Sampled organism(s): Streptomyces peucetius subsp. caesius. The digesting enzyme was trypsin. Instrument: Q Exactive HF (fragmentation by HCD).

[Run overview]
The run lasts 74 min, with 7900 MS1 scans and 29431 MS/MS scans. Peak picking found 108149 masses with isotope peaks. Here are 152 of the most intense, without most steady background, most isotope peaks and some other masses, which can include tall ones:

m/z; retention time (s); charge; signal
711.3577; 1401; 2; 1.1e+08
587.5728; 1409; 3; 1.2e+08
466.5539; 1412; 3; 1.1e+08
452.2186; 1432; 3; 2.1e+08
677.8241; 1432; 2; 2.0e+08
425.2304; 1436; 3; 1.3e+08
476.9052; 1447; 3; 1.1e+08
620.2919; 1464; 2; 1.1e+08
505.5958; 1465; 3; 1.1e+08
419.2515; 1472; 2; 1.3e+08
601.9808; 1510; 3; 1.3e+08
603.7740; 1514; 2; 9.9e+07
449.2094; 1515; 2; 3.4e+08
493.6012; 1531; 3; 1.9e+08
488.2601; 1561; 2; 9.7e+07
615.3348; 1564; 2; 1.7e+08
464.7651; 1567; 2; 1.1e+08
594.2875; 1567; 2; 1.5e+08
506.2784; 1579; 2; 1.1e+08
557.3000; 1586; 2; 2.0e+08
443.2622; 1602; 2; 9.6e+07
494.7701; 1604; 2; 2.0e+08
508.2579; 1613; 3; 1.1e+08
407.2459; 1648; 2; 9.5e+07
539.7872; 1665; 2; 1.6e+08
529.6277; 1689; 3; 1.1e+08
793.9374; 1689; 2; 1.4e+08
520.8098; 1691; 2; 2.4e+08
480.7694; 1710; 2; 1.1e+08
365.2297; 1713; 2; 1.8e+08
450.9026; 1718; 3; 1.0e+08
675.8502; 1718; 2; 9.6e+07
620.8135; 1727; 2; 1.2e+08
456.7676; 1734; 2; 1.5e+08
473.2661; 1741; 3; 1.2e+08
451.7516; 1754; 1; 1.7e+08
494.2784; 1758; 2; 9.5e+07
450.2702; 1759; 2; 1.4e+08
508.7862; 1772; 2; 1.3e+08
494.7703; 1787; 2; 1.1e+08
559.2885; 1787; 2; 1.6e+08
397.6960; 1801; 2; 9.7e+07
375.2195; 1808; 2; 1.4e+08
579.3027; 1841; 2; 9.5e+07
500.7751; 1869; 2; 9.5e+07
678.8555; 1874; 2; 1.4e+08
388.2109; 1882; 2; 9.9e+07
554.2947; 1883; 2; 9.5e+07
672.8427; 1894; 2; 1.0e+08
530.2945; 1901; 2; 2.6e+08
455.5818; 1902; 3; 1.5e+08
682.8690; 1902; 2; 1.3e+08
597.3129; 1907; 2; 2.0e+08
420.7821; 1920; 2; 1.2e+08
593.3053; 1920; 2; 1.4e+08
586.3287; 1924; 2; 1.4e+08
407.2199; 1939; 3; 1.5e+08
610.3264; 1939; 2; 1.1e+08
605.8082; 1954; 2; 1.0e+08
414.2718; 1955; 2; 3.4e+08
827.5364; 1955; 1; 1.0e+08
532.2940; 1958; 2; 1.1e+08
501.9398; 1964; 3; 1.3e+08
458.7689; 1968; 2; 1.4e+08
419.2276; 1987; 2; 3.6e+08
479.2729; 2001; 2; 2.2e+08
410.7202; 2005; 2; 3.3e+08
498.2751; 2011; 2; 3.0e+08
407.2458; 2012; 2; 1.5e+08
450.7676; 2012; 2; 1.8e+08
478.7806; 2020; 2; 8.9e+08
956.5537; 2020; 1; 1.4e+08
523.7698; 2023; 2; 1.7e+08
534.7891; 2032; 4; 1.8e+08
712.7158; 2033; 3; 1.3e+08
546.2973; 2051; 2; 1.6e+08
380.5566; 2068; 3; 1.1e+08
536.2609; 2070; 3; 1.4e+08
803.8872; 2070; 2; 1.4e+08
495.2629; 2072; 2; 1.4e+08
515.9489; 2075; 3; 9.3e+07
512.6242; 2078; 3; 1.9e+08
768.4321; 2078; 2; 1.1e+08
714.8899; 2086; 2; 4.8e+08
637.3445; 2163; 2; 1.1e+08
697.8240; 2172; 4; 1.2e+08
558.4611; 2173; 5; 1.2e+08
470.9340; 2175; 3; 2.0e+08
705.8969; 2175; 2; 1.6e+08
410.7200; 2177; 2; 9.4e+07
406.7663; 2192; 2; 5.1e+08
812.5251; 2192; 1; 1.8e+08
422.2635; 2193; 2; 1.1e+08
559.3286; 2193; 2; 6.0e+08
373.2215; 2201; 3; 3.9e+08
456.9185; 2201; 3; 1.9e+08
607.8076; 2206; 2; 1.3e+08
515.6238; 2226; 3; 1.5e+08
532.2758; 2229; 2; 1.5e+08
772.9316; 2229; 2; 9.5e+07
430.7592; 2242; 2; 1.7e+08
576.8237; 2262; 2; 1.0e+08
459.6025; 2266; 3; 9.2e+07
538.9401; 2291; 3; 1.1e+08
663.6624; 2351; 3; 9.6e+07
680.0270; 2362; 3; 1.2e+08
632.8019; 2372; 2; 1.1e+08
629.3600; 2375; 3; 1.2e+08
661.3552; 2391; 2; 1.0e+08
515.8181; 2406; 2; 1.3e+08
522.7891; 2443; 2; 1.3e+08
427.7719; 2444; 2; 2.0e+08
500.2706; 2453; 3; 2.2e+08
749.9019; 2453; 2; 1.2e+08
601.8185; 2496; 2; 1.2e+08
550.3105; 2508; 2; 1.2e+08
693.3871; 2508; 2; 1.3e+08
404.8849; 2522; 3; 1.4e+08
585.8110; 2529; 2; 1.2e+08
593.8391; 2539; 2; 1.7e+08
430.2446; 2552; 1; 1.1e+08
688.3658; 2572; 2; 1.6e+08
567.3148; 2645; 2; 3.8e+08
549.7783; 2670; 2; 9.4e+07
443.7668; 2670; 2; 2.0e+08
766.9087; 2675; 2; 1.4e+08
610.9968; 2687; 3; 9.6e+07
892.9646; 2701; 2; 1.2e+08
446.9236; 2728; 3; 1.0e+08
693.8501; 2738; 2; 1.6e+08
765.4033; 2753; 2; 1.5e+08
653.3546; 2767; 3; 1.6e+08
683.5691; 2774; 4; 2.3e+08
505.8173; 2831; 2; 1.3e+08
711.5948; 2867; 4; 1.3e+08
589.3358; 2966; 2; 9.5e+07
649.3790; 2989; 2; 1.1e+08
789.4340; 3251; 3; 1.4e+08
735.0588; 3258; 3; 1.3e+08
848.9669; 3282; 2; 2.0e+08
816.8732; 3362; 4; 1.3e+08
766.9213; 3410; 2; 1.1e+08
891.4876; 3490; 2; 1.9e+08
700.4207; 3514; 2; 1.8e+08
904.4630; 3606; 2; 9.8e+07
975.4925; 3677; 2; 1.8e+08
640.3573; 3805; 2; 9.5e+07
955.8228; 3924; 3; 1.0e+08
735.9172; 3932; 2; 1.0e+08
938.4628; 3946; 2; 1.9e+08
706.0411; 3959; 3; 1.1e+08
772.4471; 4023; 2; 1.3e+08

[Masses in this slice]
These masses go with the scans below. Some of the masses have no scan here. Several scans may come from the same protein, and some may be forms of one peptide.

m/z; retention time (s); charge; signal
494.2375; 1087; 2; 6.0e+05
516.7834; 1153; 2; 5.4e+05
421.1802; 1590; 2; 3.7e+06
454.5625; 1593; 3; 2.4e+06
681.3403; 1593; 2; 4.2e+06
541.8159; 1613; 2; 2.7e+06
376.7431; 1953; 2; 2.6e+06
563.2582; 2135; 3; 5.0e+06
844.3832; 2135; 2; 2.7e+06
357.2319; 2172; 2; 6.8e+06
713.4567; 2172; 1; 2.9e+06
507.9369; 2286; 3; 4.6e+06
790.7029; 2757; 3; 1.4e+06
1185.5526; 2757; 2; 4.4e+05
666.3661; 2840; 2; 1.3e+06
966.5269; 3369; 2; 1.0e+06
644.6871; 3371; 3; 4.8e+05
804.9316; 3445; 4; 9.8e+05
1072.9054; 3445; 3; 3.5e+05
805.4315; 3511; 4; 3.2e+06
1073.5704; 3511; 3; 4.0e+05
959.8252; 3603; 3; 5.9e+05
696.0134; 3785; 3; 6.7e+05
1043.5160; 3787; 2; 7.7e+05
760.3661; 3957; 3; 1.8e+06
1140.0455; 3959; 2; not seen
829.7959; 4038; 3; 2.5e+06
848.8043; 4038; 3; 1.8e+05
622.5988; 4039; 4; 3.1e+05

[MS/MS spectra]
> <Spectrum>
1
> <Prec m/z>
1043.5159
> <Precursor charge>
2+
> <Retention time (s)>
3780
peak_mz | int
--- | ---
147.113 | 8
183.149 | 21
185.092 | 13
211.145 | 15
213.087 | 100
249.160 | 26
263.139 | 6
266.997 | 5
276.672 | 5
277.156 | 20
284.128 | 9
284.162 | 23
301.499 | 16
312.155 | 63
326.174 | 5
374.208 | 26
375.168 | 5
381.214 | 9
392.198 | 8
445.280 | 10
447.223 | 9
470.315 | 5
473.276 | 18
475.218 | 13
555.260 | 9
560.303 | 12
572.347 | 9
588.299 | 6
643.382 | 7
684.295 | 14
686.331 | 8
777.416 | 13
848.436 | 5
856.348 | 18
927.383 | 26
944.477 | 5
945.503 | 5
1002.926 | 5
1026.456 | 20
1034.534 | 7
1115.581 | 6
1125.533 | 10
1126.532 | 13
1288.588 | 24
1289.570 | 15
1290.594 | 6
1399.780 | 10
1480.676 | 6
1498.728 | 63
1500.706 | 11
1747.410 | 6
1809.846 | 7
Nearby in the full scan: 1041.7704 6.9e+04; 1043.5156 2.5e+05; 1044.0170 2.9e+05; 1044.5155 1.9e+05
Marked peaks: y1 at 147.113 | a2 at 249.160 | b2 at 277.156 | int. PDV at 312.155 | b3 at 374.208 | y3-NH3 at 375.168 | y3 at 392.198 | int. VPIY at 473.276 | y4 at 555.260 | int. PIYVV at 572.347 | b5 at 588.299 | int. PIYVVA at 643.382 | y5 at 684.295 | y7 at 856.348 | y8 at 927.383 | y9 at 1026.456 | y10 at 1125.533 | y10 M+1 at 1126.532 | y11 at 1288.588 | y13 at 1498.728 | y16 at 1809.846
Hits:
- YLPDVPIYVVAGDEYNMK: 98%
Protein: 2-C-methyl-D-erythritol 4-phosphate cytidylyltransferase (ispD, A0ABY6I547)

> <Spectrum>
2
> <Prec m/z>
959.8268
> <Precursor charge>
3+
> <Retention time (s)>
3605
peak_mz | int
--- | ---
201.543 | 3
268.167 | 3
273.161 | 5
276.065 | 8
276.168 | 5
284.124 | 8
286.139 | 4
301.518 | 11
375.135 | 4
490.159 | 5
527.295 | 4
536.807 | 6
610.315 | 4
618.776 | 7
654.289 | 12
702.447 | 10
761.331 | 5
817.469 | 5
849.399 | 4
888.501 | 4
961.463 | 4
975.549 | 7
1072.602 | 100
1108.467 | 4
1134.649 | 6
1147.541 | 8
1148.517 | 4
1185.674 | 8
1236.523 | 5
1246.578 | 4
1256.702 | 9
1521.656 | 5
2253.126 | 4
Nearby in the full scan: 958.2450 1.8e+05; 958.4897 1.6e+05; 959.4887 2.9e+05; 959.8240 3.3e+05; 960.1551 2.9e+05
Marked peaks: b2 at 276.065 | y2 at 276.168 | int. VDA at 286.139 | b3 at 375.135 | b4 at 490.159 | y10^2 at 536.807 | b10^2 at 618.776 | b11^2 at 654.289 | y6 at 702.447 | b13^2 at 761.331 | y7 at 817.469 | y8 at 888.501 | y9 at 975.549 | y10 at 1072.602 | b9 at 1108.467 | y11 at 1185.674 | b10 at 1236.523 | y12 at 1256.702 | b13 at 1521.656
Hits:
- DC(+57.02)VDALDRYQAVDVAIPSADTIIVTR via the M+1 peak: 99%
Protein: 2-C-methyl-D-erythritol 4-phosphate cytidylyltransferase (ispD, A0ABY6I547)

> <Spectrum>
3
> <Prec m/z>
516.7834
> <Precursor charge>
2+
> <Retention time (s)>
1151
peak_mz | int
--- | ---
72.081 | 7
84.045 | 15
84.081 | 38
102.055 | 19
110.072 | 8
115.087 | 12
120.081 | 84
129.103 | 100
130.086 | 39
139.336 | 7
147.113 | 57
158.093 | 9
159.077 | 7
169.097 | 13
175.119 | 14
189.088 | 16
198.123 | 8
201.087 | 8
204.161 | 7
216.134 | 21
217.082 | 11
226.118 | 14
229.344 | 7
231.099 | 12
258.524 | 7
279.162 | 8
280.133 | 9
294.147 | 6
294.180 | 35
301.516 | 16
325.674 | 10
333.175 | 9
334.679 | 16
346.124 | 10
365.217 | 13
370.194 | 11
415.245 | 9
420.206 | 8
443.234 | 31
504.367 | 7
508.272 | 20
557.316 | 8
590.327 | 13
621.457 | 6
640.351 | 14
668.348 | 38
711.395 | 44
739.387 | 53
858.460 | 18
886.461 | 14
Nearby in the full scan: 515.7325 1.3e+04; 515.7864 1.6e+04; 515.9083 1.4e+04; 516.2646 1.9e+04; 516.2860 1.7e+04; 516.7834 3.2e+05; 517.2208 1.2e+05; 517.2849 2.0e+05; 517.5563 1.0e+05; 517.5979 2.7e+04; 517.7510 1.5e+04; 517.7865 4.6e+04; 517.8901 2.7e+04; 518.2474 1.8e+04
Marked peaks: imm(Q-NH3) at 84.045 | imm(K-NH3) at 84.081 | imm(F) at 120.081 | y1-H2O at 129.103 | y1-NH3 at 130.086 | y1 at 147.113 | int. PQ-CO at 198.123 | int. PQ at 226.118 | y2 at 294.180 | b6-H2O^2 at 325.674 | b6^2 at 334.679 | y3 at 365.217 | b7^2 at 370.194 | b4 at 443.234 | precursor-NH3^2 at 508.272 | y5 at 590.327 | a6 at 640.351 | b6 at 668.348 | b7 at 739.387 | a8 at 858.460 | b8 at 886.461
Hits:
- RGQTPQAFK: 98%
Protein: 2-C-methyl-D-erythritol 4-phosphate cytidylyltransferase (ispD, A0ABY6I547)

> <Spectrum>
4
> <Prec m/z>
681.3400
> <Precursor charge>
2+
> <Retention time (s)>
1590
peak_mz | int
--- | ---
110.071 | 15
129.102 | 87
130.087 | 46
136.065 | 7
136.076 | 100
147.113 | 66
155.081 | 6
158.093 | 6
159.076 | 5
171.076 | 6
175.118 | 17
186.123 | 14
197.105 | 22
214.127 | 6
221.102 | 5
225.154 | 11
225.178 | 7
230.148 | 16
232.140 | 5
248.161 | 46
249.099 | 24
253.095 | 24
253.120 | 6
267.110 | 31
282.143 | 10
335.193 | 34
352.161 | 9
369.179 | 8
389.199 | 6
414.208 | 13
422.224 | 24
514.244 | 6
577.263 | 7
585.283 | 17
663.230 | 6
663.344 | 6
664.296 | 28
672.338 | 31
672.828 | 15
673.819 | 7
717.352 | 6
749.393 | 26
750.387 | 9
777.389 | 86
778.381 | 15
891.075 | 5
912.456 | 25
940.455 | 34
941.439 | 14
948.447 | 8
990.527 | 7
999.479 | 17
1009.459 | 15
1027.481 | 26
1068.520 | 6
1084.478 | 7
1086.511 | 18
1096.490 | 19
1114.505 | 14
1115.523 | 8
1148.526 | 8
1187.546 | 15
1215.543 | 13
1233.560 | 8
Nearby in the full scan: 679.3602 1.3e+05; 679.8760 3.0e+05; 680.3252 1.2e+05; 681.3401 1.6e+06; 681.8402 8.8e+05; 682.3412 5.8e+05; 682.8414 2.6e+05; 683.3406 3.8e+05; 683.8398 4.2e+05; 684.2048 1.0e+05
Marked peaks: y1-H2O at 129.102 | y1-NH3 at 130.087 | imm(Y) at 136.076 | y1 at 147.113 | b2-NH3 at 197.105 | b2 at 214.127 | y2-H2O at 230.148 | y2 at 248.161 | y3 at 335.193 | b7^2 at 389.199 | b4 at 414.208 | y4 at 422.224 | b9^2 at 514.244 | b5 at 577.263 | y5 at 585.283 | b6 at 664.296 | precursor-H2O^2 at 672.338 | precursor-NH3^2 at 672.828 | a7 at 749.393 | b7 at 777.389 | a8 at 912.456 | b8 at 940.455 | a9 at 999.479 | b9-H2O at 1009.459 | b9 at 1027.481 | a10 at 1086.511 | b10-H2O at 1096.490 | b10 at 1114.505 | y10 at 1148.526 | b11 at 1215.543
Hits:
- GRAEYSLYSSTK: 99%
Protein: 2-C-methyl-D-erythritol 4-phosphate cytidylyltransferase (ispD, A0ABY6I547)

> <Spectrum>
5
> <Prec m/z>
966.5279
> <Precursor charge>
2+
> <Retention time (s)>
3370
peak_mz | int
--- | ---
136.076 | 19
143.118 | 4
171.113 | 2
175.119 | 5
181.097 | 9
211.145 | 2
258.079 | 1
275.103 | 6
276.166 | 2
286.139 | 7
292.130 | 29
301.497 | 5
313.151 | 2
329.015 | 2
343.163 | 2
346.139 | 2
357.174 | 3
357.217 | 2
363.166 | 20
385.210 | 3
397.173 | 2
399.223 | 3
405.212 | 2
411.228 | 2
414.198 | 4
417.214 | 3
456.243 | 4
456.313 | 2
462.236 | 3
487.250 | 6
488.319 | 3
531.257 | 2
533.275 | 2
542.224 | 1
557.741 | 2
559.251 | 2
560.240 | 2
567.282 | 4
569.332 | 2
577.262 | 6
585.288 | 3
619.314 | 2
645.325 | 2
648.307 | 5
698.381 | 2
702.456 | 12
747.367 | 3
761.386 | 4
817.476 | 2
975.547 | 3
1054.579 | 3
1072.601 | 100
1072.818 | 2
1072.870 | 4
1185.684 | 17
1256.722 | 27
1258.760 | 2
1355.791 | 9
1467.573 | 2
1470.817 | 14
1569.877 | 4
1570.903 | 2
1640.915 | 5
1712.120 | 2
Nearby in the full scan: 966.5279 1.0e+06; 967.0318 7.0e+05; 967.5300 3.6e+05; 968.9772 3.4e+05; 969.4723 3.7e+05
Marked peaks: imm(Y) at 136.076 | int. AV-CO at 143.118 | int. AV at 171.113 | y1 at 175.119 | int. IP at 211.145 | b2-NH3 at 275.103 | y2 at 276.166 | int. AVD at 286.139 | b2 at 292.130 | b3-NH3 at 346.139 | b3 at 363.166 | int. AVDV at 385.210 | int. DVAI at 399.223 | int. QAVD at 414.198 | b4 at 462.236 | y4 at 488.319 | b5-H2O at 559.251 | b5-NH3 at 560.240 | b5 at 577.262 | int. PSADTI at 585.288 | y6 at 702.456 | b7 at 747.367 | y7 at 817.476 | y9 at 975.547 | y10 at 1072.601 | y11 at 1185.684 | y12 at 1256.722 | y13 at 1355.791 | y14 at 1470.817 | y15 at 1569.877 | y16 at 1640.915
Hits:
- YQAVDVAIPSADTIIVTR: 99%
Protein: 2-C-methyl-D-erythritol 4-phosphate cytidylyltransferase (ispD, A0ABY6I547)

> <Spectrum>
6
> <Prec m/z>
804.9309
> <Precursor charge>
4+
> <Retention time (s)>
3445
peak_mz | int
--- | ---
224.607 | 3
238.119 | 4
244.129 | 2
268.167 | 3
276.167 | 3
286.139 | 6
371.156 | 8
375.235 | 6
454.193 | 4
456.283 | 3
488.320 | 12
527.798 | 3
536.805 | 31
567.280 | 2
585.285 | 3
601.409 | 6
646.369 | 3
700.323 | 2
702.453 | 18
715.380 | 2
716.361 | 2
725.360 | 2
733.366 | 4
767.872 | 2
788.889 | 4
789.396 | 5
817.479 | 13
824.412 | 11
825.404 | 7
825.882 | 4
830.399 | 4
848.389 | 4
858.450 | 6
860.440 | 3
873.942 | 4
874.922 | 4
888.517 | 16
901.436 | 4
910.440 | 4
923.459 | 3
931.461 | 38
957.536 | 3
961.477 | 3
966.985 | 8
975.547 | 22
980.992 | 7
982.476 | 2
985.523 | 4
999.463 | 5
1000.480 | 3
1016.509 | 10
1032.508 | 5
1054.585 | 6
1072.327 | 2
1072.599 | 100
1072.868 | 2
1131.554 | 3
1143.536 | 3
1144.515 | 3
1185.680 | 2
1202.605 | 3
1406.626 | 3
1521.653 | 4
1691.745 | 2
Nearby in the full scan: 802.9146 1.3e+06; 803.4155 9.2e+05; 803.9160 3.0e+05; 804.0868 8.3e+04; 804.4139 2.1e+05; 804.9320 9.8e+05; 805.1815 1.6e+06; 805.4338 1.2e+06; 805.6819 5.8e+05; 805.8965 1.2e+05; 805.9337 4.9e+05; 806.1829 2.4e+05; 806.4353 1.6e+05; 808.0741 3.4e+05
Relative to scan 5, this peptide measures about 1284.65 Da heavier. Shared peaks include scan 5's y2, y4, y6, y7, y9, y10 and y11.
Marked peaks: int. KD at 244.129 | y2 at 276.167 | int. VDA at 286.139 | int. PSAD at 371.156 | y3 at 375.235 | b4 at 456.283 | y4 at 488.320 | y10-H2O^2 at 527.798 | y10^2 at 536.805 | int. PSADTI at 585.285 | y5 at 601.409 | y6 at 702.453 | b6 at 715.380 | b12-NH3^2 at 716.361 | b13^2 at 788.889 | b13^2 M+1 at 789.396 | y7 at 817.479 | b14^2 at 824.412 | b7 at 830.399 | b15^2 at 873.942 | y8 at 888.517 | b8 at 901.436 | b16^2 at 931.461 | y9-H2O at 957.536 | y9 at 975.547 | b17^2 at 980.992 | b18^2 at 1016.509 | y10-H2O at 1054.585 | y10 at 1072.599 | y11 at 1185.680
Hits:
- VIKDC(+57.02)VDALDRYQAVDVAIPSADTIIVTR: 99%
Protein: 2-C-methyl-D-erythritol 4-phosphate cytidylyltransferase (ispD, A0ABY6I547)

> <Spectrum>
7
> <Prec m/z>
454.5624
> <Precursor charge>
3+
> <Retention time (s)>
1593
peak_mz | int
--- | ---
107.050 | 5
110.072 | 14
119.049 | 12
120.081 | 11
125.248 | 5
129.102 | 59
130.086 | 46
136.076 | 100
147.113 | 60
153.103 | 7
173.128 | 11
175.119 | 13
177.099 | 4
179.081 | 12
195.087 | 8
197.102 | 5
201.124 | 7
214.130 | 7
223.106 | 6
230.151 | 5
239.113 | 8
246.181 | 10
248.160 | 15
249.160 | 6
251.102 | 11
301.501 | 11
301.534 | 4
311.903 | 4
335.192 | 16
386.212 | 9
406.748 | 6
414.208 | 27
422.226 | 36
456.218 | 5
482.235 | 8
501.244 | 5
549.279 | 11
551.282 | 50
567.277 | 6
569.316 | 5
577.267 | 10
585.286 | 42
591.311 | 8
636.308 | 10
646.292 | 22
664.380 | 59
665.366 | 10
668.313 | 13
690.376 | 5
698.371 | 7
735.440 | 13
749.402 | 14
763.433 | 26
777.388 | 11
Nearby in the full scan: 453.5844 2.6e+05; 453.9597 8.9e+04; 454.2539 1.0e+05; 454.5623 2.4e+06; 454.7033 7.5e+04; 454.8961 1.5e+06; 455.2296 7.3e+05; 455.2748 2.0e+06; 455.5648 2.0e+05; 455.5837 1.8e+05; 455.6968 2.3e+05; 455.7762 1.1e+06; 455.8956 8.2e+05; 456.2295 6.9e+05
The same neutral mass as scan 4, in a different charge state and at about the same time. The peaks in common include that scan's b4, b5, b7, y1, y2, y3, y4 and y5.
Marked peaks: y1-H2O at 129.102 | y1-NH3 at 130.086 | imm(Y) at 136.076 | y1 at 147.113 | int. SL-CO at 173.128 | b2-NH3 at 197.102 | int. SL at 201.124 | b2 at 214.130 | int. YS-CO at 223.106 | y2-H2O at 230.151 | y2 at 248.160 | int. YS at 251.102 | y3 at 335.192 | a4 at 386.212 | b4 at 414.208 | y4 at 422.226 | a5 at 549.279 | y5-H2O at 567.277 | b5 at 577.267 | y5 at 585.286 | b6-H2O at 646.292 | y6 at 698.371 | b7 at 777.388
Hits:
- GRAEYSLYSSTK: 99%
Protein: 2-C-methyl-D-erythritol 4-phosphate cytidylyltransferase (ispD, A0ABY6I547)

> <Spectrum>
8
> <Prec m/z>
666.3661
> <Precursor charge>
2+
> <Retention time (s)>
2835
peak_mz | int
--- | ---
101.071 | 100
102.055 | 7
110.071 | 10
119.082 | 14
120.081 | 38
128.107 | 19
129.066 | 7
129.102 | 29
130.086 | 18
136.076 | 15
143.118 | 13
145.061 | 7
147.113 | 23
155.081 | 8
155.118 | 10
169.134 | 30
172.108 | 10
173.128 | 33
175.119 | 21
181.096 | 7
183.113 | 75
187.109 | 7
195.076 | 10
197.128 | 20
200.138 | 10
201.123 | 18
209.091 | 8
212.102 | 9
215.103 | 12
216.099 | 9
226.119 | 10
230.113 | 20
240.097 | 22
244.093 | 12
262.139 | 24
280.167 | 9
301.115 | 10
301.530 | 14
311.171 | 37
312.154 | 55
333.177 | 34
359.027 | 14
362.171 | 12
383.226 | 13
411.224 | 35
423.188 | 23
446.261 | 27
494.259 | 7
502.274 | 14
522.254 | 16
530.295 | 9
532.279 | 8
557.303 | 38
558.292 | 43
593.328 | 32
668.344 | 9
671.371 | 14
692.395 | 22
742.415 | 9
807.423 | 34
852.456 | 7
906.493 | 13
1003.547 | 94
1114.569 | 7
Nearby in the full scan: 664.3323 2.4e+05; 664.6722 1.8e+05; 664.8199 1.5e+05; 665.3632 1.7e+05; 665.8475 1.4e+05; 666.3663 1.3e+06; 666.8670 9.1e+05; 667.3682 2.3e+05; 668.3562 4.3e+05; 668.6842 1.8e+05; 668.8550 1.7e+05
Marked peaks: imm(Q) at 101.071 | imm(F) at 120.081 | y1-H2O at 129.102 | y1-NH3 at 130.086 | y1 at 147.113 | int. PV-CO at 169.134 | a2 at 173.128 | b2-H2O at 183.113 | int. VD-CO at 187.109 | int. PV at 197.128 | b2 at 201.123 | int. TQ-H2O at 212.102 | int. VD at 215.103 | int. QP at 226.119 | int. TQ at 230.113 | y2 at 262.139 | b3-H2O at 311.171 | b3-NH3 at 312.154 | y3 at 333.177 | int. DVF at 362.171 | int. PVDV at 411.224 | y4 at 446.261 | y9^2 at 502.274 | y10-H2O^2 at 557.303 | int. PVDVF at 558.292 | y5 at 593.328 | int. PVDVFI at 671.371 | y6 at 692.395 | y7 at 807.423 | y8 at 906.493 | y9 at 1003.547 | y10-NH3 at 1114.569
Hits:
- VTQPVDVFIADK: 99%
Protein: 2-C-methyl-D-erythritol 4-phosphate cytidylyltransferase (ispD, A0ABY6I547)

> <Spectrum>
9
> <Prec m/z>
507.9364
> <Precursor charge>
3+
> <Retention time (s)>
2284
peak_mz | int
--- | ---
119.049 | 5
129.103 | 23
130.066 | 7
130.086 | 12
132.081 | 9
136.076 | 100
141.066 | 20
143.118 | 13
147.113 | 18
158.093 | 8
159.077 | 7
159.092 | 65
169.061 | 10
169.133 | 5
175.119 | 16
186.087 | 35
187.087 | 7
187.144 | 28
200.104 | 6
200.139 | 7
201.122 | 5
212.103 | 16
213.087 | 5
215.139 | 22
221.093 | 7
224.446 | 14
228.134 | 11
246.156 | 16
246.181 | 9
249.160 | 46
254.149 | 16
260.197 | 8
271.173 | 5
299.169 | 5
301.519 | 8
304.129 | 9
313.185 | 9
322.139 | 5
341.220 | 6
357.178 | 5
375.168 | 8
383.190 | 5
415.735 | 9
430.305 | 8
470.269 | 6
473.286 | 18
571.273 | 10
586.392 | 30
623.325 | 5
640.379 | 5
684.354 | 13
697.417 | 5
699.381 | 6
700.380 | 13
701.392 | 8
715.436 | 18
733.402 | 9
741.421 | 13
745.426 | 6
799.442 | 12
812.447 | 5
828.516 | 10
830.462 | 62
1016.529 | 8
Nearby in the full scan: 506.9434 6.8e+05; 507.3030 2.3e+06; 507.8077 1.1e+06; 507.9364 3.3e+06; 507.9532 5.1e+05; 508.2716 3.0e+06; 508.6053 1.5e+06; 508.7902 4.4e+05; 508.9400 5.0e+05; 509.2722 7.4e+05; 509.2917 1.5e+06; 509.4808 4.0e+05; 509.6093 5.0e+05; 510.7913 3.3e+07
Marked peaks: y1-H2O at 129.103 | y1-NH3 at 130.086 | imm(Y) at 136.076 | y1 at 147.113 | imm(W) at 159.092 | a2 at 249.160 | y2 at 260.197 | int. YGT-H2O at 304.129 | int. PSK at 313.185 | int. YGT at 322.139 | y7^2 at 415.735 | int. PSKEE at 571.273 | y11^2 at 623.325 | int. PSKEEL at 684.354 | y6 at 733.402 | y7-H2O at 812.447 | y7 at 830.462
Hits:
- IYGTAWPSKEELK: 90%

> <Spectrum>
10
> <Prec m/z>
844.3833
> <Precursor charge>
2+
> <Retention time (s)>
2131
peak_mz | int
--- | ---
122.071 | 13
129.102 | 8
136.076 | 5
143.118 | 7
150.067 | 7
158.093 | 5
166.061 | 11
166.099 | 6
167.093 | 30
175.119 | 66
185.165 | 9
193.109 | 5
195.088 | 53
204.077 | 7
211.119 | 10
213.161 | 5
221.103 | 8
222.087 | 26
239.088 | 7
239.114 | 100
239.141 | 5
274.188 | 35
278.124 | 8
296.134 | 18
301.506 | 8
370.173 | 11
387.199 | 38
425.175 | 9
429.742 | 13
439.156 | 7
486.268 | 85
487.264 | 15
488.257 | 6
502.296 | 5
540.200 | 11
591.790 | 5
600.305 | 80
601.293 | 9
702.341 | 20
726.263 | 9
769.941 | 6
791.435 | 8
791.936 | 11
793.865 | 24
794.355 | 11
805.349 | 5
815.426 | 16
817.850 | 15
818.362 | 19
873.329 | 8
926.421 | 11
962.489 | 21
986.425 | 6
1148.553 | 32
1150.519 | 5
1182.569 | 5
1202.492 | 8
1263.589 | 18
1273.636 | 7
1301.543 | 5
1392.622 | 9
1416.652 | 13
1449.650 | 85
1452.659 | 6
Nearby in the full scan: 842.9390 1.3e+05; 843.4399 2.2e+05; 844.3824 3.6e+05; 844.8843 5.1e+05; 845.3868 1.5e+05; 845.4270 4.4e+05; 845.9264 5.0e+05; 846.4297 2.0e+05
Marked peaks: y1-NH3 at 158.093 | int. HG-CO at 167.093 | y1 at 175.119 | int. HG at 195.088 | a2 at 211.119 | b2-H2O at 221.103 | b2 at 239.114 | b3-H2O at 278.124 | b3 at 296.134 | y3-NH3 at 370.173 | y3 at 387.199 | b4 at 425.175 | int. HGED at 439.156 | y4 at 486.268 | b5 at 540.200 | y5 at 601.293 | y6 at 702.341 | b7 at 726.263 | y14^2 at 793.865 | y7 at 815.426 | b8 at 873.329 | y8 at 962.489 | b9 at 986.425 | y10 at 1148.553 | b11 at 1202.492 | y11 at 1263.589 | b12 at 1301.543 | y12 at 1392.622 | y13 at 1449.650
Hits:
- THGEDGEFITDVPDR: 99%
Protein: 2-C-methyl-D-erythritol 4-phosphate cytidylyltransferase (ispD, A0ABY6I547)

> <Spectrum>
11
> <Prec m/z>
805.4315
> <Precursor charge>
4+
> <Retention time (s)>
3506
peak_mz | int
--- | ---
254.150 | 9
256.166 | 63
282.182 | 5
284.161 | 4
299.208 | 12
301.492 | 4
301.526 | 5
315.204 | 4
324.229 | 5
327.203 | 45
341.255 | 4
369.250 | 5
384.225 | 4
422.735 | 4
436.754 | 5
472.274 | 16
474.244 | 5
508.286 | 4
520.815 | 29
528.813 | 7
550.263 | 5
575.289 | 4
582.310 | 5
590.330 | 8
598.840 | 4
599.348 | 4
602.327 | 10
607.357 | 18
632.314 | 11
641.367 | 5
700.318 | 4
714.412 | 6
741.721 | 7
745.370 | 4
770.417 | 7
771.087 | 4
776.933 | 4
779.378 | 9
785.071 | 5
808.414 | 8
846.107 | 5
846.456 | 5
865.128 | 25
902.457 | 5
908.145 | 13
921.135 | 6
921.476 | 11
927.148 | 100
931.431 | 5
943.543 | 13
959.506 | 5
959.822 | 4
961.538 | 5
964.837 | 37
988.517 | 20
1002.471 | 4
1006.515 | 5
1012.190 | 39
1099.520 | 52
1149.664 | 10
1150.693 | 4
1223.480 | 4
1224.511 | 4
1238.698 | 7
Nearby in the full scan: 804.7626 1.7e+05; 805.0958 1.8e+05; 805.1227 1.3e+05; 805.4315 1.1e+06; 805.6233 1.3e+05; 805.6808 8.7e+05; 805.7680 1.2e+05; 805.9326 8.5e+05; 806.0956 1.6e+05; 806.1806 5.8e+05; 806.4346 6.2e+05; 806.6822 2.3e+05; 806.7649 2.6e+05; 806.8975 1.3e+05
Marked peaks: b3 at 256.166 | a4 at 299.208 | int. PLL at 324.229 | b4 at 327.203 | int. IAAL at 369.250 | y9^2 at 520.815 | y5-H2O at 599.348 | y16^3 at 641.367 | y6 at 714.412 | y19^3 at 741.721 | y13^2 at 776.933 | y21^3 at 808.414 | y22^3 at 846.107 | y23^3 at 865.128 | y24^3 at 908.145 | y25^3 at 927.148 | y16^2 at 961.538 | y26^3 at 964.837 | y27^3 at 988.517 | y28^3 at 1012.190
Hits:
- AIAALGEGLAEGEDRNVLFHDAVRPLLSER: 90%
Protein: 2-C-methyl-D-erythritol 4-phosphate cytidylyltransferase (ispD, A0ABY6I547)

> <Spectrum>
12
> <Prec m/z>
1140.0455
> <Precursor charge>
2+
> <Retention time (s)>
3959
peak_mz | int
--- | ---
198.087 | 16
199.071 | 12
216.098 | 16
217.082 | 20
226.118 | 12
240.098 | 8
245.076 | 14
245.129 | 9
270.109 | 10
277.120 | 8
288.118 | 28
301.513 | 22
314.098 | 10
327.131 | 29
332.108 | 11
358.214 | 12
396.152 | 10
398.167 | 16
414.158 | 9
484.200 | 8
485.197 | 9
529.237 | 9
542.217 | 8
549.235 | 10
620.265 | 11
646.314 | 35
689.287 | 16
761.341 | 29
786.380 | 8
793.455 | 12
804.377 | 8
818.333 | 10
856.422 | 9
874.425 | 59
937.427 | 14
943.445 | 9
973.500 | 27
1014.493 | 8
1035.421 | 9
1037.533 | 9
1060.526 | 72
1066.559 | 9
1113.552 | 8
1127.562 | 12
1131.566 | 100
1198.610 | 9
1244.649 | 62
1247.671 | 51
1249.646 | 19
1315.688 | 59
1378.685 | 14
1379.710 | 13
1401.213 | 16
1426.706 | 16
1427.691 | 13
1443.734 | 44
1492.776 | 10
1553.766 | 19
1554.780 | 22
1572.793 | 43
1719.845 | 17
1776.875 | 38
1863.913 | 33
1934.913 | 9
Marked peaks: b3-H2O at 198.087 | int. SE-H2O at 199.071 | b3 at 216.098 | int. SE at 217.082 | int. ED at 245.076 | int. ASE-H2O at 270.109 | int. FE at 277.120 | int. ASE at 288.118 | b4-H2O at 327.131 | b5-H2O at 398.167 | b6-H2O at 485.197 | int. DRQE at 529.237 | b7-H2O at 542.217 | y5 at 646.314 | b8-H2O at 689.287 | y6 at 761.341 | b9-H2O at 818.333 | y7-H2O at 856.422 | y7 at 874.425 | y8 at 973.500 | b11 at 1035.421 | y9 at 1060.526 | y10-H2O at 1113.552 | y10 at 1131.566 | y11 at 1244.649 | y12 at 1315.688 | y13-NH3 at 1426.706 | y13 at 1443.734 | y14-H2O at 1554.780 | y14 at 1572.793 | y15 at 1719.845 | y16 at 1776.875 | y17 at 1863.913 | y18 at 1934.913
Hits:
- GASEASGFEQALASVLDRQEDV: 99%
Protein: 2-C-methyl-D-erythritol 4-phosphate cytidylyltransferase (ispD, A0ABY6I547)

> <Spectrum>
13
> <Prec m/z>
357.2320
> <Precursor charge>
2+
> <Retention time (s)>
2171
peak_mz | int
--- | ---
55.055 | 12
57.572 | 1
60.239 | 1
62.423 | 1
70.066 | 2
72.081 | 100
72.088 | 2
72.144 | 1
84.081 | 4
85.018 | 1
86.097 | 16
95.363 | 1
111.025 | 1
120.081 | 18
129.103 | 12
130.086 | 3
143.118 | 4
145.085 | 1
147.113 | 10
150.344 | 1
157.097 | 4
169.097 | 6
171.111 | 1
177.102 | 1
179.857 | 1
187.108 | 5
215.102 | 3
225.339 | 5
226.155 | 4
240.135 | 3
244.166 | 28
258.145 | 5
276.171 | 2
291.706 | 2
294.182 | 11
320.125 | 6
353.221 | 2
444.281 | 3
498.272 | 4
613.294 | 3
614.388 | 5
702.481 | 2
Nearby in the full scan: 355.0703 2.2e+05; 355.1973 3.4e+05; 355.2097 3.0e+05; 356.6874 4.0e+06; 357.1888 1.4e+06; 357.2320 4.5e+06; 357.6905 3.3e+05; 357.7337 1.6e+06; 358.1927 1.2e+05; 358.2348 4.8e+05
Marked peaks: imm(P) at 70.066 | imm(V) at 72.081 | imm(K-NH3) at 84.081 | imm(L/I) at 86.097 | a2 at 129.103 | y1-NH3 at 130.086 | int. GL-CO at 143.118 | y1 at 147.113 | b2 at 157.097 | int. GL at 171.111 | y2-H2O at 226.155 | int. GLS-H2O at 240.135 | y2 at 244.166 | int. GLS at 258.145 | y4 at 444.281 | y6 at 614.388
Hits:
- VGLSIPK: 98%
Protein: 2-C-methyl-D-erythritol 4-phosphate cytidylyltransferase (ispD, A0ABY6I547)

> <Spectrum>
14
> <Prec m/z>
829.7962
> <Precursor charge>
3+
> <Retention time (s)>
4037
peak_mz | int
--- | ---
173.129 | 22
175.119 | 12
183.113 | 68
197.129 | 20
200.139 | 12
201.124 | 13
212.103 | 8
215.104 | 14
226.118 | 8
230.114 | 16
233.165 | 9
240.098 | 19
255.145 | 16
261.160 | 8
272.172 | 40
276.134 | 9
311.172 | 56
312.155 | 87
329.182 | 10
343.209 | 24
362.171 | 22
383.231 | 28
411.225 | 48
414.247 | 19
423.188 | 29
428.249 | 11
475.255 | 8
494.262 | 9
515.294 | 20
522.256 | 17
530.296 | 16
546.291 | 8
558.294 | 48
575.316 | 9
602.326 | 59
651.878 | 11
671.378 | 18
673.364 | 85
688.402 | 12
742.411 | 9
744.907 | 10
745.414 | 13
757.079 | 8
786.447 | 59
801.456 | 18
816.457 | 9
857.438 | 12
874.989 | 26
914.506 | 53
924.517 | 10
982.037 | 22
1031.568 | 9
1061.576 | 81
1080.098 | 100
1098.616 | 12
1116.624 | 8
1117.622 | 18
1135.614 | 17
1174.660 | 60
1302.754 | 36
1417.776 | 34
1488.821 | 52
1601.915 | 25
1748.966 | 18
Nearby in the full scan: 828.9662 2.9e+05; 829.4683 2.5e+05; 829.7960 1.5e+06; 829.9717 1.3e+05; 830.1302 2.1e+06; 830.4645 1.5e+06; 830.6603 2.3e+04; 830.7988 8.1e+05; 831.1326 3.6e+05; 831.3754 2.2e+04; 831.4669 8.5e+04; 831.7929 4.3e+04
Against scan 8, the neutral mass is about 1155.65 Da heavier. The peaks in common include that scan's b2. Moved by the same mass: scan 8's y1 to 1302.754 (y12 here), y2 to 1417.776 (y13 here), y3 to 1488.821 (y14 here), y4 to 1601.915 (y15 here), y5 to 1748.966 (y16 here).
Marked peaks: a2 at 173.129 | y1 at 175.119 | b2-H2O at 183.113 | int. PV at 197.129 | b2 at 201.124 | int. TQ-H2O at 212.103 | int. VD at 215.104 | int. QP at 226.118 | int. TQ at 230.114 | int. FI-CO at 233.165 | y2-NH3 at 255.145 | int. FI at 261.160 | y2 at 272.172 | int. FQ at 276.134 | b3-H2O at 311.172 | b3-NH3 at 312.155 | b3 at 329.182 | y3 at 343.209 | int. DVF at 362.171 | int. PVDV at 411.225 | y4 at 414.247 | int. IADK at 428.249 | int. DVFI at 475.255 | y5 at 515.294 | int. PVDVF at 558.294 | y6 at 602.326 | y12^2 at 651.878 | int. PVDVFI at 671.378 | y7 at 673.364 | y14^2 at 744.907 | y14^2 M+1 at 745.414 | y8 at 786.447 | y15^2 at 801.456 | y16^2 at 874.989 | y9 at 914.506 | y17^2 at 924.517 | y18^2 at 982.037 | y19^2 at 1031.568 | y10 at 1061.576 | y20^2 at 1080.098 | y21-NH3^2 at 1135.614 | y11 at 1174.660 | y12 at 1302.754 | y13 at 1417.776 | y14 at 1488.821 | y15 at 1601.915 | y16 at 1748.966
Hits:
- VTQPVDVFIADKLFQLASTAAPR: 99%
Protein: 2-C-methyl-D-erythritol 4-phosphate cytidylyltransferase (ispD, A0ABY6I547)

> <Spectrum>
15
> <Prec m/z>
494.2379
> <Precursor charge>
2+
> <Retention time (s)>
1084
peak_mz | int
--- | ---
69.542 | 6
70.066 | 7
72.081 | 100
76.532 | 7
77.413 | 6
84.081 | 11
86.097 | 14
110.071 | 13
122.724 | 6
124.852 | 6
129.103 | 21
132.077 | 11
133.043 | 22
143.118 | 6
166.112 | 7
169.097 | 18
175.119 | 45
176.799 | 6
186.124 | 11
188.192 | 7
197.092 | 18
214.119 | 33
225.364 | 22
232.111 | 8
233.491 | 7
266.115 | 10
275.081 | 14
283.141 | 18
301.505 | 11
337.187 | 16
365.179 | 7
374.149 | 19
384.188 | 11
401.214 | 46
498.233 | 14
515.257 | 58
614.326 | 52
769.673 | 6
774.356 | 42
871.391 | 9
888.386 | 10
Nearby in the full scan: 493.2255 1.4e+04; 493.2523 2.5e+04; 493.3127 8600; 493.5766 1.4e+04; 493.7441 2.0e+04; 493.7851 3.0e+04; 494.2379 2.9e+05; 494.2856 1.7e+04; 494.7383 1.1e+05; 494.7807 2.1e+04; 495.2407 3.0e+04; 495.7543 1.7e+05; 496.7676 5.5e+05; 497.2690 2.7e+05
Marked peaks: imm(P) at 70.066 | imm(V) at 72.081 | imm(C(cam)) at 133.043 | y1 at 175.119 | a2 at 186.124 | b2-NH3 at 197.092 | b2 at 214.119 | int. NC(+57.02) at 275.081 | b3 at 374.149 | y3-NH3 at 384.188 | y3 at 401.214 | y4-NH3 at 498.233 | y4 at 515.257 | y5 at 614.326 | y6 at 774.356
Hits:
- VNC(+57.02)VNPER: 99%
Protein: 2-C-methyl-D-erythritol 4-phosphate cytidylyltransferase (ispD, A0ABY6I547)

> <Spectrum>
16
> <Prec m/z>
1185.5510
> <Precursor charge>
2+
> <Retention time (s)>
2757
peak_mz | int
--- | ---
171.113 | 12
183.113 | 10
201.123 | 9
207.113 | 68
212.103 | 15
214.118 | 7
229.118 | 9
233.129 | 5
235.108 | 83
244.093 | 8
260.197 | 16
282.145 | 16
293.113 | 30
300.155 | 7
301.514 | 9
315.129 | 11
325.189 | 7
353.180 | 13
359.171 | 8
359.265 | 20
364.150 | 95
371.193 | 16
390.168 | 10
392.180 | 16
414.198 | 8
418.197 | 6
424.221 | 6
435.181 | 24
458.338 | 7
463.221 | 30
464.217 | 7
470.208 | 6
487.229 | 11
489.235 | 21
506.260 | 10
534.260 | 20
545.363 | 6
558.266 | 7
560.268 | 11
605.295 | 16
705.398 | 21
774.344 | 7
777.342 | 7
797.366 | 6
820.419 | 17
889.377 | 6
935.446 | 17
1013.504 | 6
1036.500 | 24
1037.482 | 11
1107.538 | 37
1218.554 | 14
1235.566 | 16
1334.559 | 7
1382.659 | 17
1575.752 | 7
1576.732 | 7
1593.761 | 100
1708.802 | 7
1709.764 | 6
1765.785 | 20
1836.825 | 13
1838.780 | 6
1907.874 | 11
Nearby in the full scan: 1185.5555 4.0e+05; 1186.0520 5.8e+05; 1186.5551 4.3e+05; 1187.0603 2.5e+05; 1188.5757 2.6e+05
Marked peaks: int. VA at 171.113 | int. EV-CO at 201.123 | a2 at 207.113 | int. PN at 212.103 | int. EV at 229.118 | b2 at 235.108 | int. AGD at 244.093 | y2 at 260.197 | int. EVA-H2O at 282.145 | int. YE at 293.113 | int. EVA at 300.155 | int. AAGD at 315.129 | int. PNF at 359.171 | y3 at 359.265 | b3 at 364.150 | int. EVAA at 371.193 | int. YEV at 392.180 | y4 at 458.338 | b4 at 463.221 | int. PNFQ at 487.229 | a5 at 506.260 | b5 at 534.260 | y5 at 545.363 | int. PNFQA at 558.266 | b6 at 605.295 | y6 at 705.398 | b8 at 777.342 | y7 at 820.419 | y8 at 935.446 | y9 at 1036.500 | y10 at 1107.538 | y11-NH3 at 1218.554 | y12 at 1382.659 | y14-H2O at 1575.752 | y14-NH3 at 1576.732 | y14 at 1593.761 | y15 at 1708.802 | y16 at 1765.785 | y17 at 1836.825 | y18 at 1907.874
Hits:
- AYEVAAGDPNFQATDDC(+57.02)SVVLK: 99%
Protein: 2-C-methyl-D-erythritol 4-phosphate cytidylyltransferase (ispD, A0ABY6I547)

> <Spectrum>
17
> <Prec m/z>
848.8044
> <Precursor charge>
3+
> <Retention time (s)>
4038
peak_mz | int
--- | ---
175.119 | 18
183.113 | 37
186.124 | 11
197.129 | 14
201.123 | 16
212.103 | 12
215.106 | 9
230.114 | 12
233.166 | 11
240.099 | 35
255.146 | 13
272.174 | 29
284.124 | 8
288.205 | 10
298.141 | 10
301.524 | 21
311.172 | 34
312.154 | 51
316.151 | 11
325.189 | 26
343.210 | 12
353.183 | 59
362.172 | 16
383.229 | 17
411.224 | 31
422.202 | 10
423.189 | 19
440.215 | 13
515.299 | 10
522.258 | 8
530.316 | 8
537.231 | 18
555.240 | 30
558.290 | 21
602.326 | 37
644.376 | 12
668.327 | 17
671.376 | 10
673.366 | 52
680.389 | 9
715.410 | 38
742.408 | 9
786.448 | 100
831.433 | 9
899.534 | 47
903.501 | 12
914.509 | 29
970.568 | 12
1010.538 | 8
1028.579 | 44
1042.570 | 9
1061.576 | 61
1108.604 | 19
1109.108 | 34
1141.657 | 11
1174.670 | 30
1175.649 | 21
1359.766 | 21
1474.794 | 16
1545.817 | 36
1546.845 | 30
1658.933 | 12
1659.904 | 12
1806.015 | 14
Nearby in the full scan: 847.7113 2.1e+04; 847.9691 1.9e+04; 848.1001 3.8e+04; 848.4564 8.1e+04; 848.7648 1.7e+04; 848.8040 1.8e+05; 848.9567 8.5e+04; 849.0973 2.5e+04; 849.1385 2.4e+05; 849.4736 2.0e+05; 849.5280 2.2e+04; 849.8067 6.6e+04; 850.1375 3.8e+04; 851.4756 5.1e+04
Compared with scan 14, the neutral mass is about 57.02 Da heavier. The peaks in common include scan 14's y3, y5, y6, y7, y8, y9, y10 and y11. Shifted by that mass, divided by the ion's charge: that scan's y12 to 1359.766, y12^2 to 680.389, y13 to 1474.794, y14 to 1545.817, y15 to 1658.933.
Marked peaks: y1 at 175.119 | b2-H2O at 183.113 | int. PV at 197.129 | b2 at 201.123 | int. TQ-H2O at 212.103 | int. TQ at 230.114 | y2-NH3 at 255.146 | y2 at 272.174 | b3-H2O at 311.172 | b3-NH3 at 312.154 | int. QPV at 325.189 | y3 at 343.210 | int. DVF at 362.172 | int. PVDV at 411.224 | int. QPVD at 440.215 | y5 at 515.299 | int. PVDVF at 558.290 | y6 at 602.326 | y12-H2O^2 at 671.376 | y7 at 673.366 | y12^2 at 680.389 | b13^2 at 742.408 | y8 at 786.448 | y16^2 at 903.501 | y9 at 914.509 | y18^2 at 1010.538 | y10 at 1061.576 | y20^2 at 1108.604 | y20^2 M+1 at 1109.108 | y11 at 1174.670 | y12 at 1359.766 | y13 at 1474.794 | y14 at 1545.817 | y15 at 1658.933 | y16 at 1806.015
Hits:
- VTQPVDVFIADK(+57.02)LFQLASTAAPR: 90%
Protein: 2-C-methyl-D-erythritol 4-phosphate cytidylyltransferase (ispD, A0ABY6I547)

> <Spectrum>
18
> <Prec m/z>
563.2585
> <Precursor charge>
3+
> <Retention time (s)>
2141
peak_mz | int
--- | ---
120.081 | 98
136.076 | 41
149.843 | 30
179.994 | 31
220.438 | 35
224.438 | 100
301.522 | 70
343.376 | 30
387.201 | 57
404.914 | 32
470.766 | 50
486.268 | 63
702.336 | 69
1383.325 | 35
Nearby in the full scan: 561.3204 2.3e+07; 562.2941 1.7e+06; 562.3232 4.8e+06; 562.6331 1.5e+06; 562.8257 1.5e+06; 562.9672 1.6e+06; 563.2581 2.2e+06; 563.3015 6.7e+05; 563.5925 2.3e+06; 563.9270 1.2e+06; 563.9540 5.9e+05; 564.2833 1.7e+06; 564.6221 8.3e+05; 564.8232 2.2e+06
Same neutral mass as scan 10, in a different charge state and at about the same time. The peaks in common include that scan's y3, y4 and y6.
Marked peaks: imm(F) at 120.081 | y3 at 387.201 | y4 at 486.268 | y6 at 702.336
Hits:
- THGEDGEFITDVPDR: 60%
Protein: 2-C-methyl-D-erythritol 4-phosphate cytidylyltransferase (ispD, A0ABY6I547), if the peptide is right

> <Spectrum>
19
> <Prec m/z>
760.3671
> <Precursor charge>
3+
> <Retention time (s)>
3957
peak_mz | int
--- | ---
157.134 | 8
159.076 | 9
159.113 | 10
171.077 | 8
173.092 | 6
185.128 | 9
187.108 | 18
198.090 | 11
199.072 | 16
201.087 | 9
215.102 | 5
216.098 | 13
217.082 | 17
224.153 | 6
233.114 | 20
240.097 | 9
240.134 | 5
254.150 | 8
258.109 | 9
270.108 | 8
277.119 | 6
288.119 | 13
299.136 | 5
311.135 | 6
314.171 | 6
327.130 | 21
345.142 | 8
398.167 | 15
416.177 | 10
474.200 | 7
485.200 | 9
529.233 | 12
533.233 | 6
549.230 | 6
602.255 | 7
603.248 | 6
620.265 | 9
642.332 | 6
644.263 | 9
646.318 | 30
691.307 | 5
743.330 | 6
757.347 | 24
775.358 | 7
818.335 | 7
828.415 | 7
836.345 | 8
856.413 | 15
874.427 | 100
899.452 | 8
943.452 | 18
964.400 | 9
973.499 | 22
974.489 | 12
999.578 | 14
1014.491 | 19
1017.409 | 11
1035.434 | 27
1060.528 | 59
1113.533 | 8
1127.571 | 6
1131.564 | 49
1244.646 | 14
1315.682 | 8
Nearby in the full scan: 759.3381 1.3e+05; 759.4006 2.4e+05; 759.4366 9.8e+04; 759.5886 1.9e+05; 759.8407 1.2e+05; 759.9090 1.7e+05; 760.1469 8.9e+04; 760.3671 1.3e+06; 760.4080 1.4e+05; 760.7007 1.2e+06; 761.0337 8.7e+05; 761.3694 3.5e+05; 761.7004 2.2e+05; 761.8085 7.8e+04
The same neutral mass as scan 12, at another charge and at about the same time. The peaks in common include that scan's b11, y5, y7, y8, y9, y10, y11 and y12.
Marked peaks: int. AL-CO at 157.134 | int. AS at 159.076 | int. SV-CO at 159.113 | int. EA-CO at 173.092 | int. AL at 185.128 | int. SV at 187.108 | b3-H2O at 198.090 | int. SE-H2O at 199.072 | int. EA at 201.087 | y2-H2O at 215.102 | b3 at 216.098 | int. SE at 217.082 | y2 at 233.114 | int. EQ-H2O at 240.097 | int. EQ at 258.109 | int. ASE-H2O at 270.108 | int. FE at 277.119 | int. ASE at 288.119 | b4-H2O at 327.130 | b4 at 345.142 | b5-H2O at 398.167 | b5 at 416.177 | b6-H2O at 485.200 | int. DRQE at 529.233 | y5 at 646.318 | y6-H2O at 743.330 | b9-H2O at 818.335 | b9 at 836.345 | y7-H2O at 856.413 | y7 at 874.427 | b10 at 964.400 | y8 at 973.499 | b11 at 1035.434 | y9 at 1060.528 | y10 at 1131.564 | y11 at 1244.646 | y12 at 1315.682
Hits:
- GASEASGFEQALASVLDRQEDV: 99%
Protein: 2-C-methyl-D-erythritol 4-phosphate cytidylyltransferase (ispD, A0ABY6I547)

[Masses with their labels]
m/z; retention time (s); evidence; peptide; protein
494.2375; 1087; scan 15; VNC(+57.02)VNPER; ispD
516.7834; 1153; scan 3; RGQTPQAFK; ispD
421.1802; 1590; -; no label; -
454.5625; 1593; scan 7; GRAEYSLYSSTK; ispD
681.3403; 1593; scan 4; GRAEYSLYSSTK; ispD
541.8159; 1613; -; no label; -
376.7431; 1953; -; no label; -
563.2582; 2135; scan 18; THGEDGEFITDVPDR (uncertain); ispD, if the peptide is right
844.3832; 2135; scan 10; THGEDGEFITDVPDR; ispD
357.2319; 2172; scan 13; VGLSIPK; ispD
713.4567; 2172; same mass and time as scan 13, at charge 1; VGLSIPK; ispD
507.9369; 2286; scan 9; IYGTAWPSKEELK; -
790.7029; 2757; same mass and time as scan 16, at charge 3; AYEVAAGDPNFQATDDC(+57.02)SVVLK; ispD
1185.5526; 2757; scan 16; AYEVAAGDPNFQATDDC(+57.02)SVVLK; ispD
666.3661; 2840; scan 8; VTQPVDVFIADK; ispD
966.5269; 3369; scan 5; YQAVDVAIPSADTIIVTR; ispD
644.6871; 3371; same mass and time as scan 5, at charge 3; YQAVDVAIPSADTIIVTR; ispD
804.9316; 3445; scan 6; VIKDC(+57.02)VDALDRYQAVDVAIPSADTIIVTR; ispD
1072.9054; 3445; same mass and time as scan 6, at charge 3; VIKDC(+57.02)VDALDRYQAVDVAIPSADTIIVTR; ispD
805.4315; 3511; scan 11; AIAALGEGLAEGEDRNVLFHDAVRPLLSER; ispD
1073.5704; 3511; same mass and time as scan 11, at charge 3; AIAALGEGLAEGEDRNVLFHDAVRPLLSER; ispD
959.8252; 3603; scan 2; DC(+57.02)VDALDRYQAVDVAIPSADTIIVTR via the M+1 peak; ispD
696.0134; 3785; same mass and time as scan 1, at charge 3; YLPDVPIYVVAGDEYNMK; ispD
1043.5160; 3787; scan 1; YLPDVPIYVVAGDEYNMK; ispD
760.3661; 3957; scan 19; GASEASGFEQALASVLDRQEDV; ispD
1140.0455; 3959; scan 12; GASEASGFEQALASVLDRQEDV; ispD
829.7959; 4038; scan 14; VTQPVDVFIADKLFQLASTAAPR; ispD
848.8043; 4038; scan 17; VTQPVDVFIADK(+57.02)LFQLASTAAPR; ispD
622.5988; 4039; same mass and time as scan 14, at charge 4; VTQPVDVFIADKLFQLASTAAPR; ispD

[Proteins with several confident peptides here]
- Scans 1, 2, 3, 4, 5, 6, 7, 8, 10, 11, 12, 13, 14, 15, 16, 17 and 19: 14 peptides of 2-C-methyl-D-erythritol 4-phosphate cytidylyltransferase (ispD, A0ABY6I547). These scans cover residues 24-30, 98-171, 176-184, 191-253, 388-399, 420-427 and 478-499 of its 499 residues. Scan 18 may belong here too.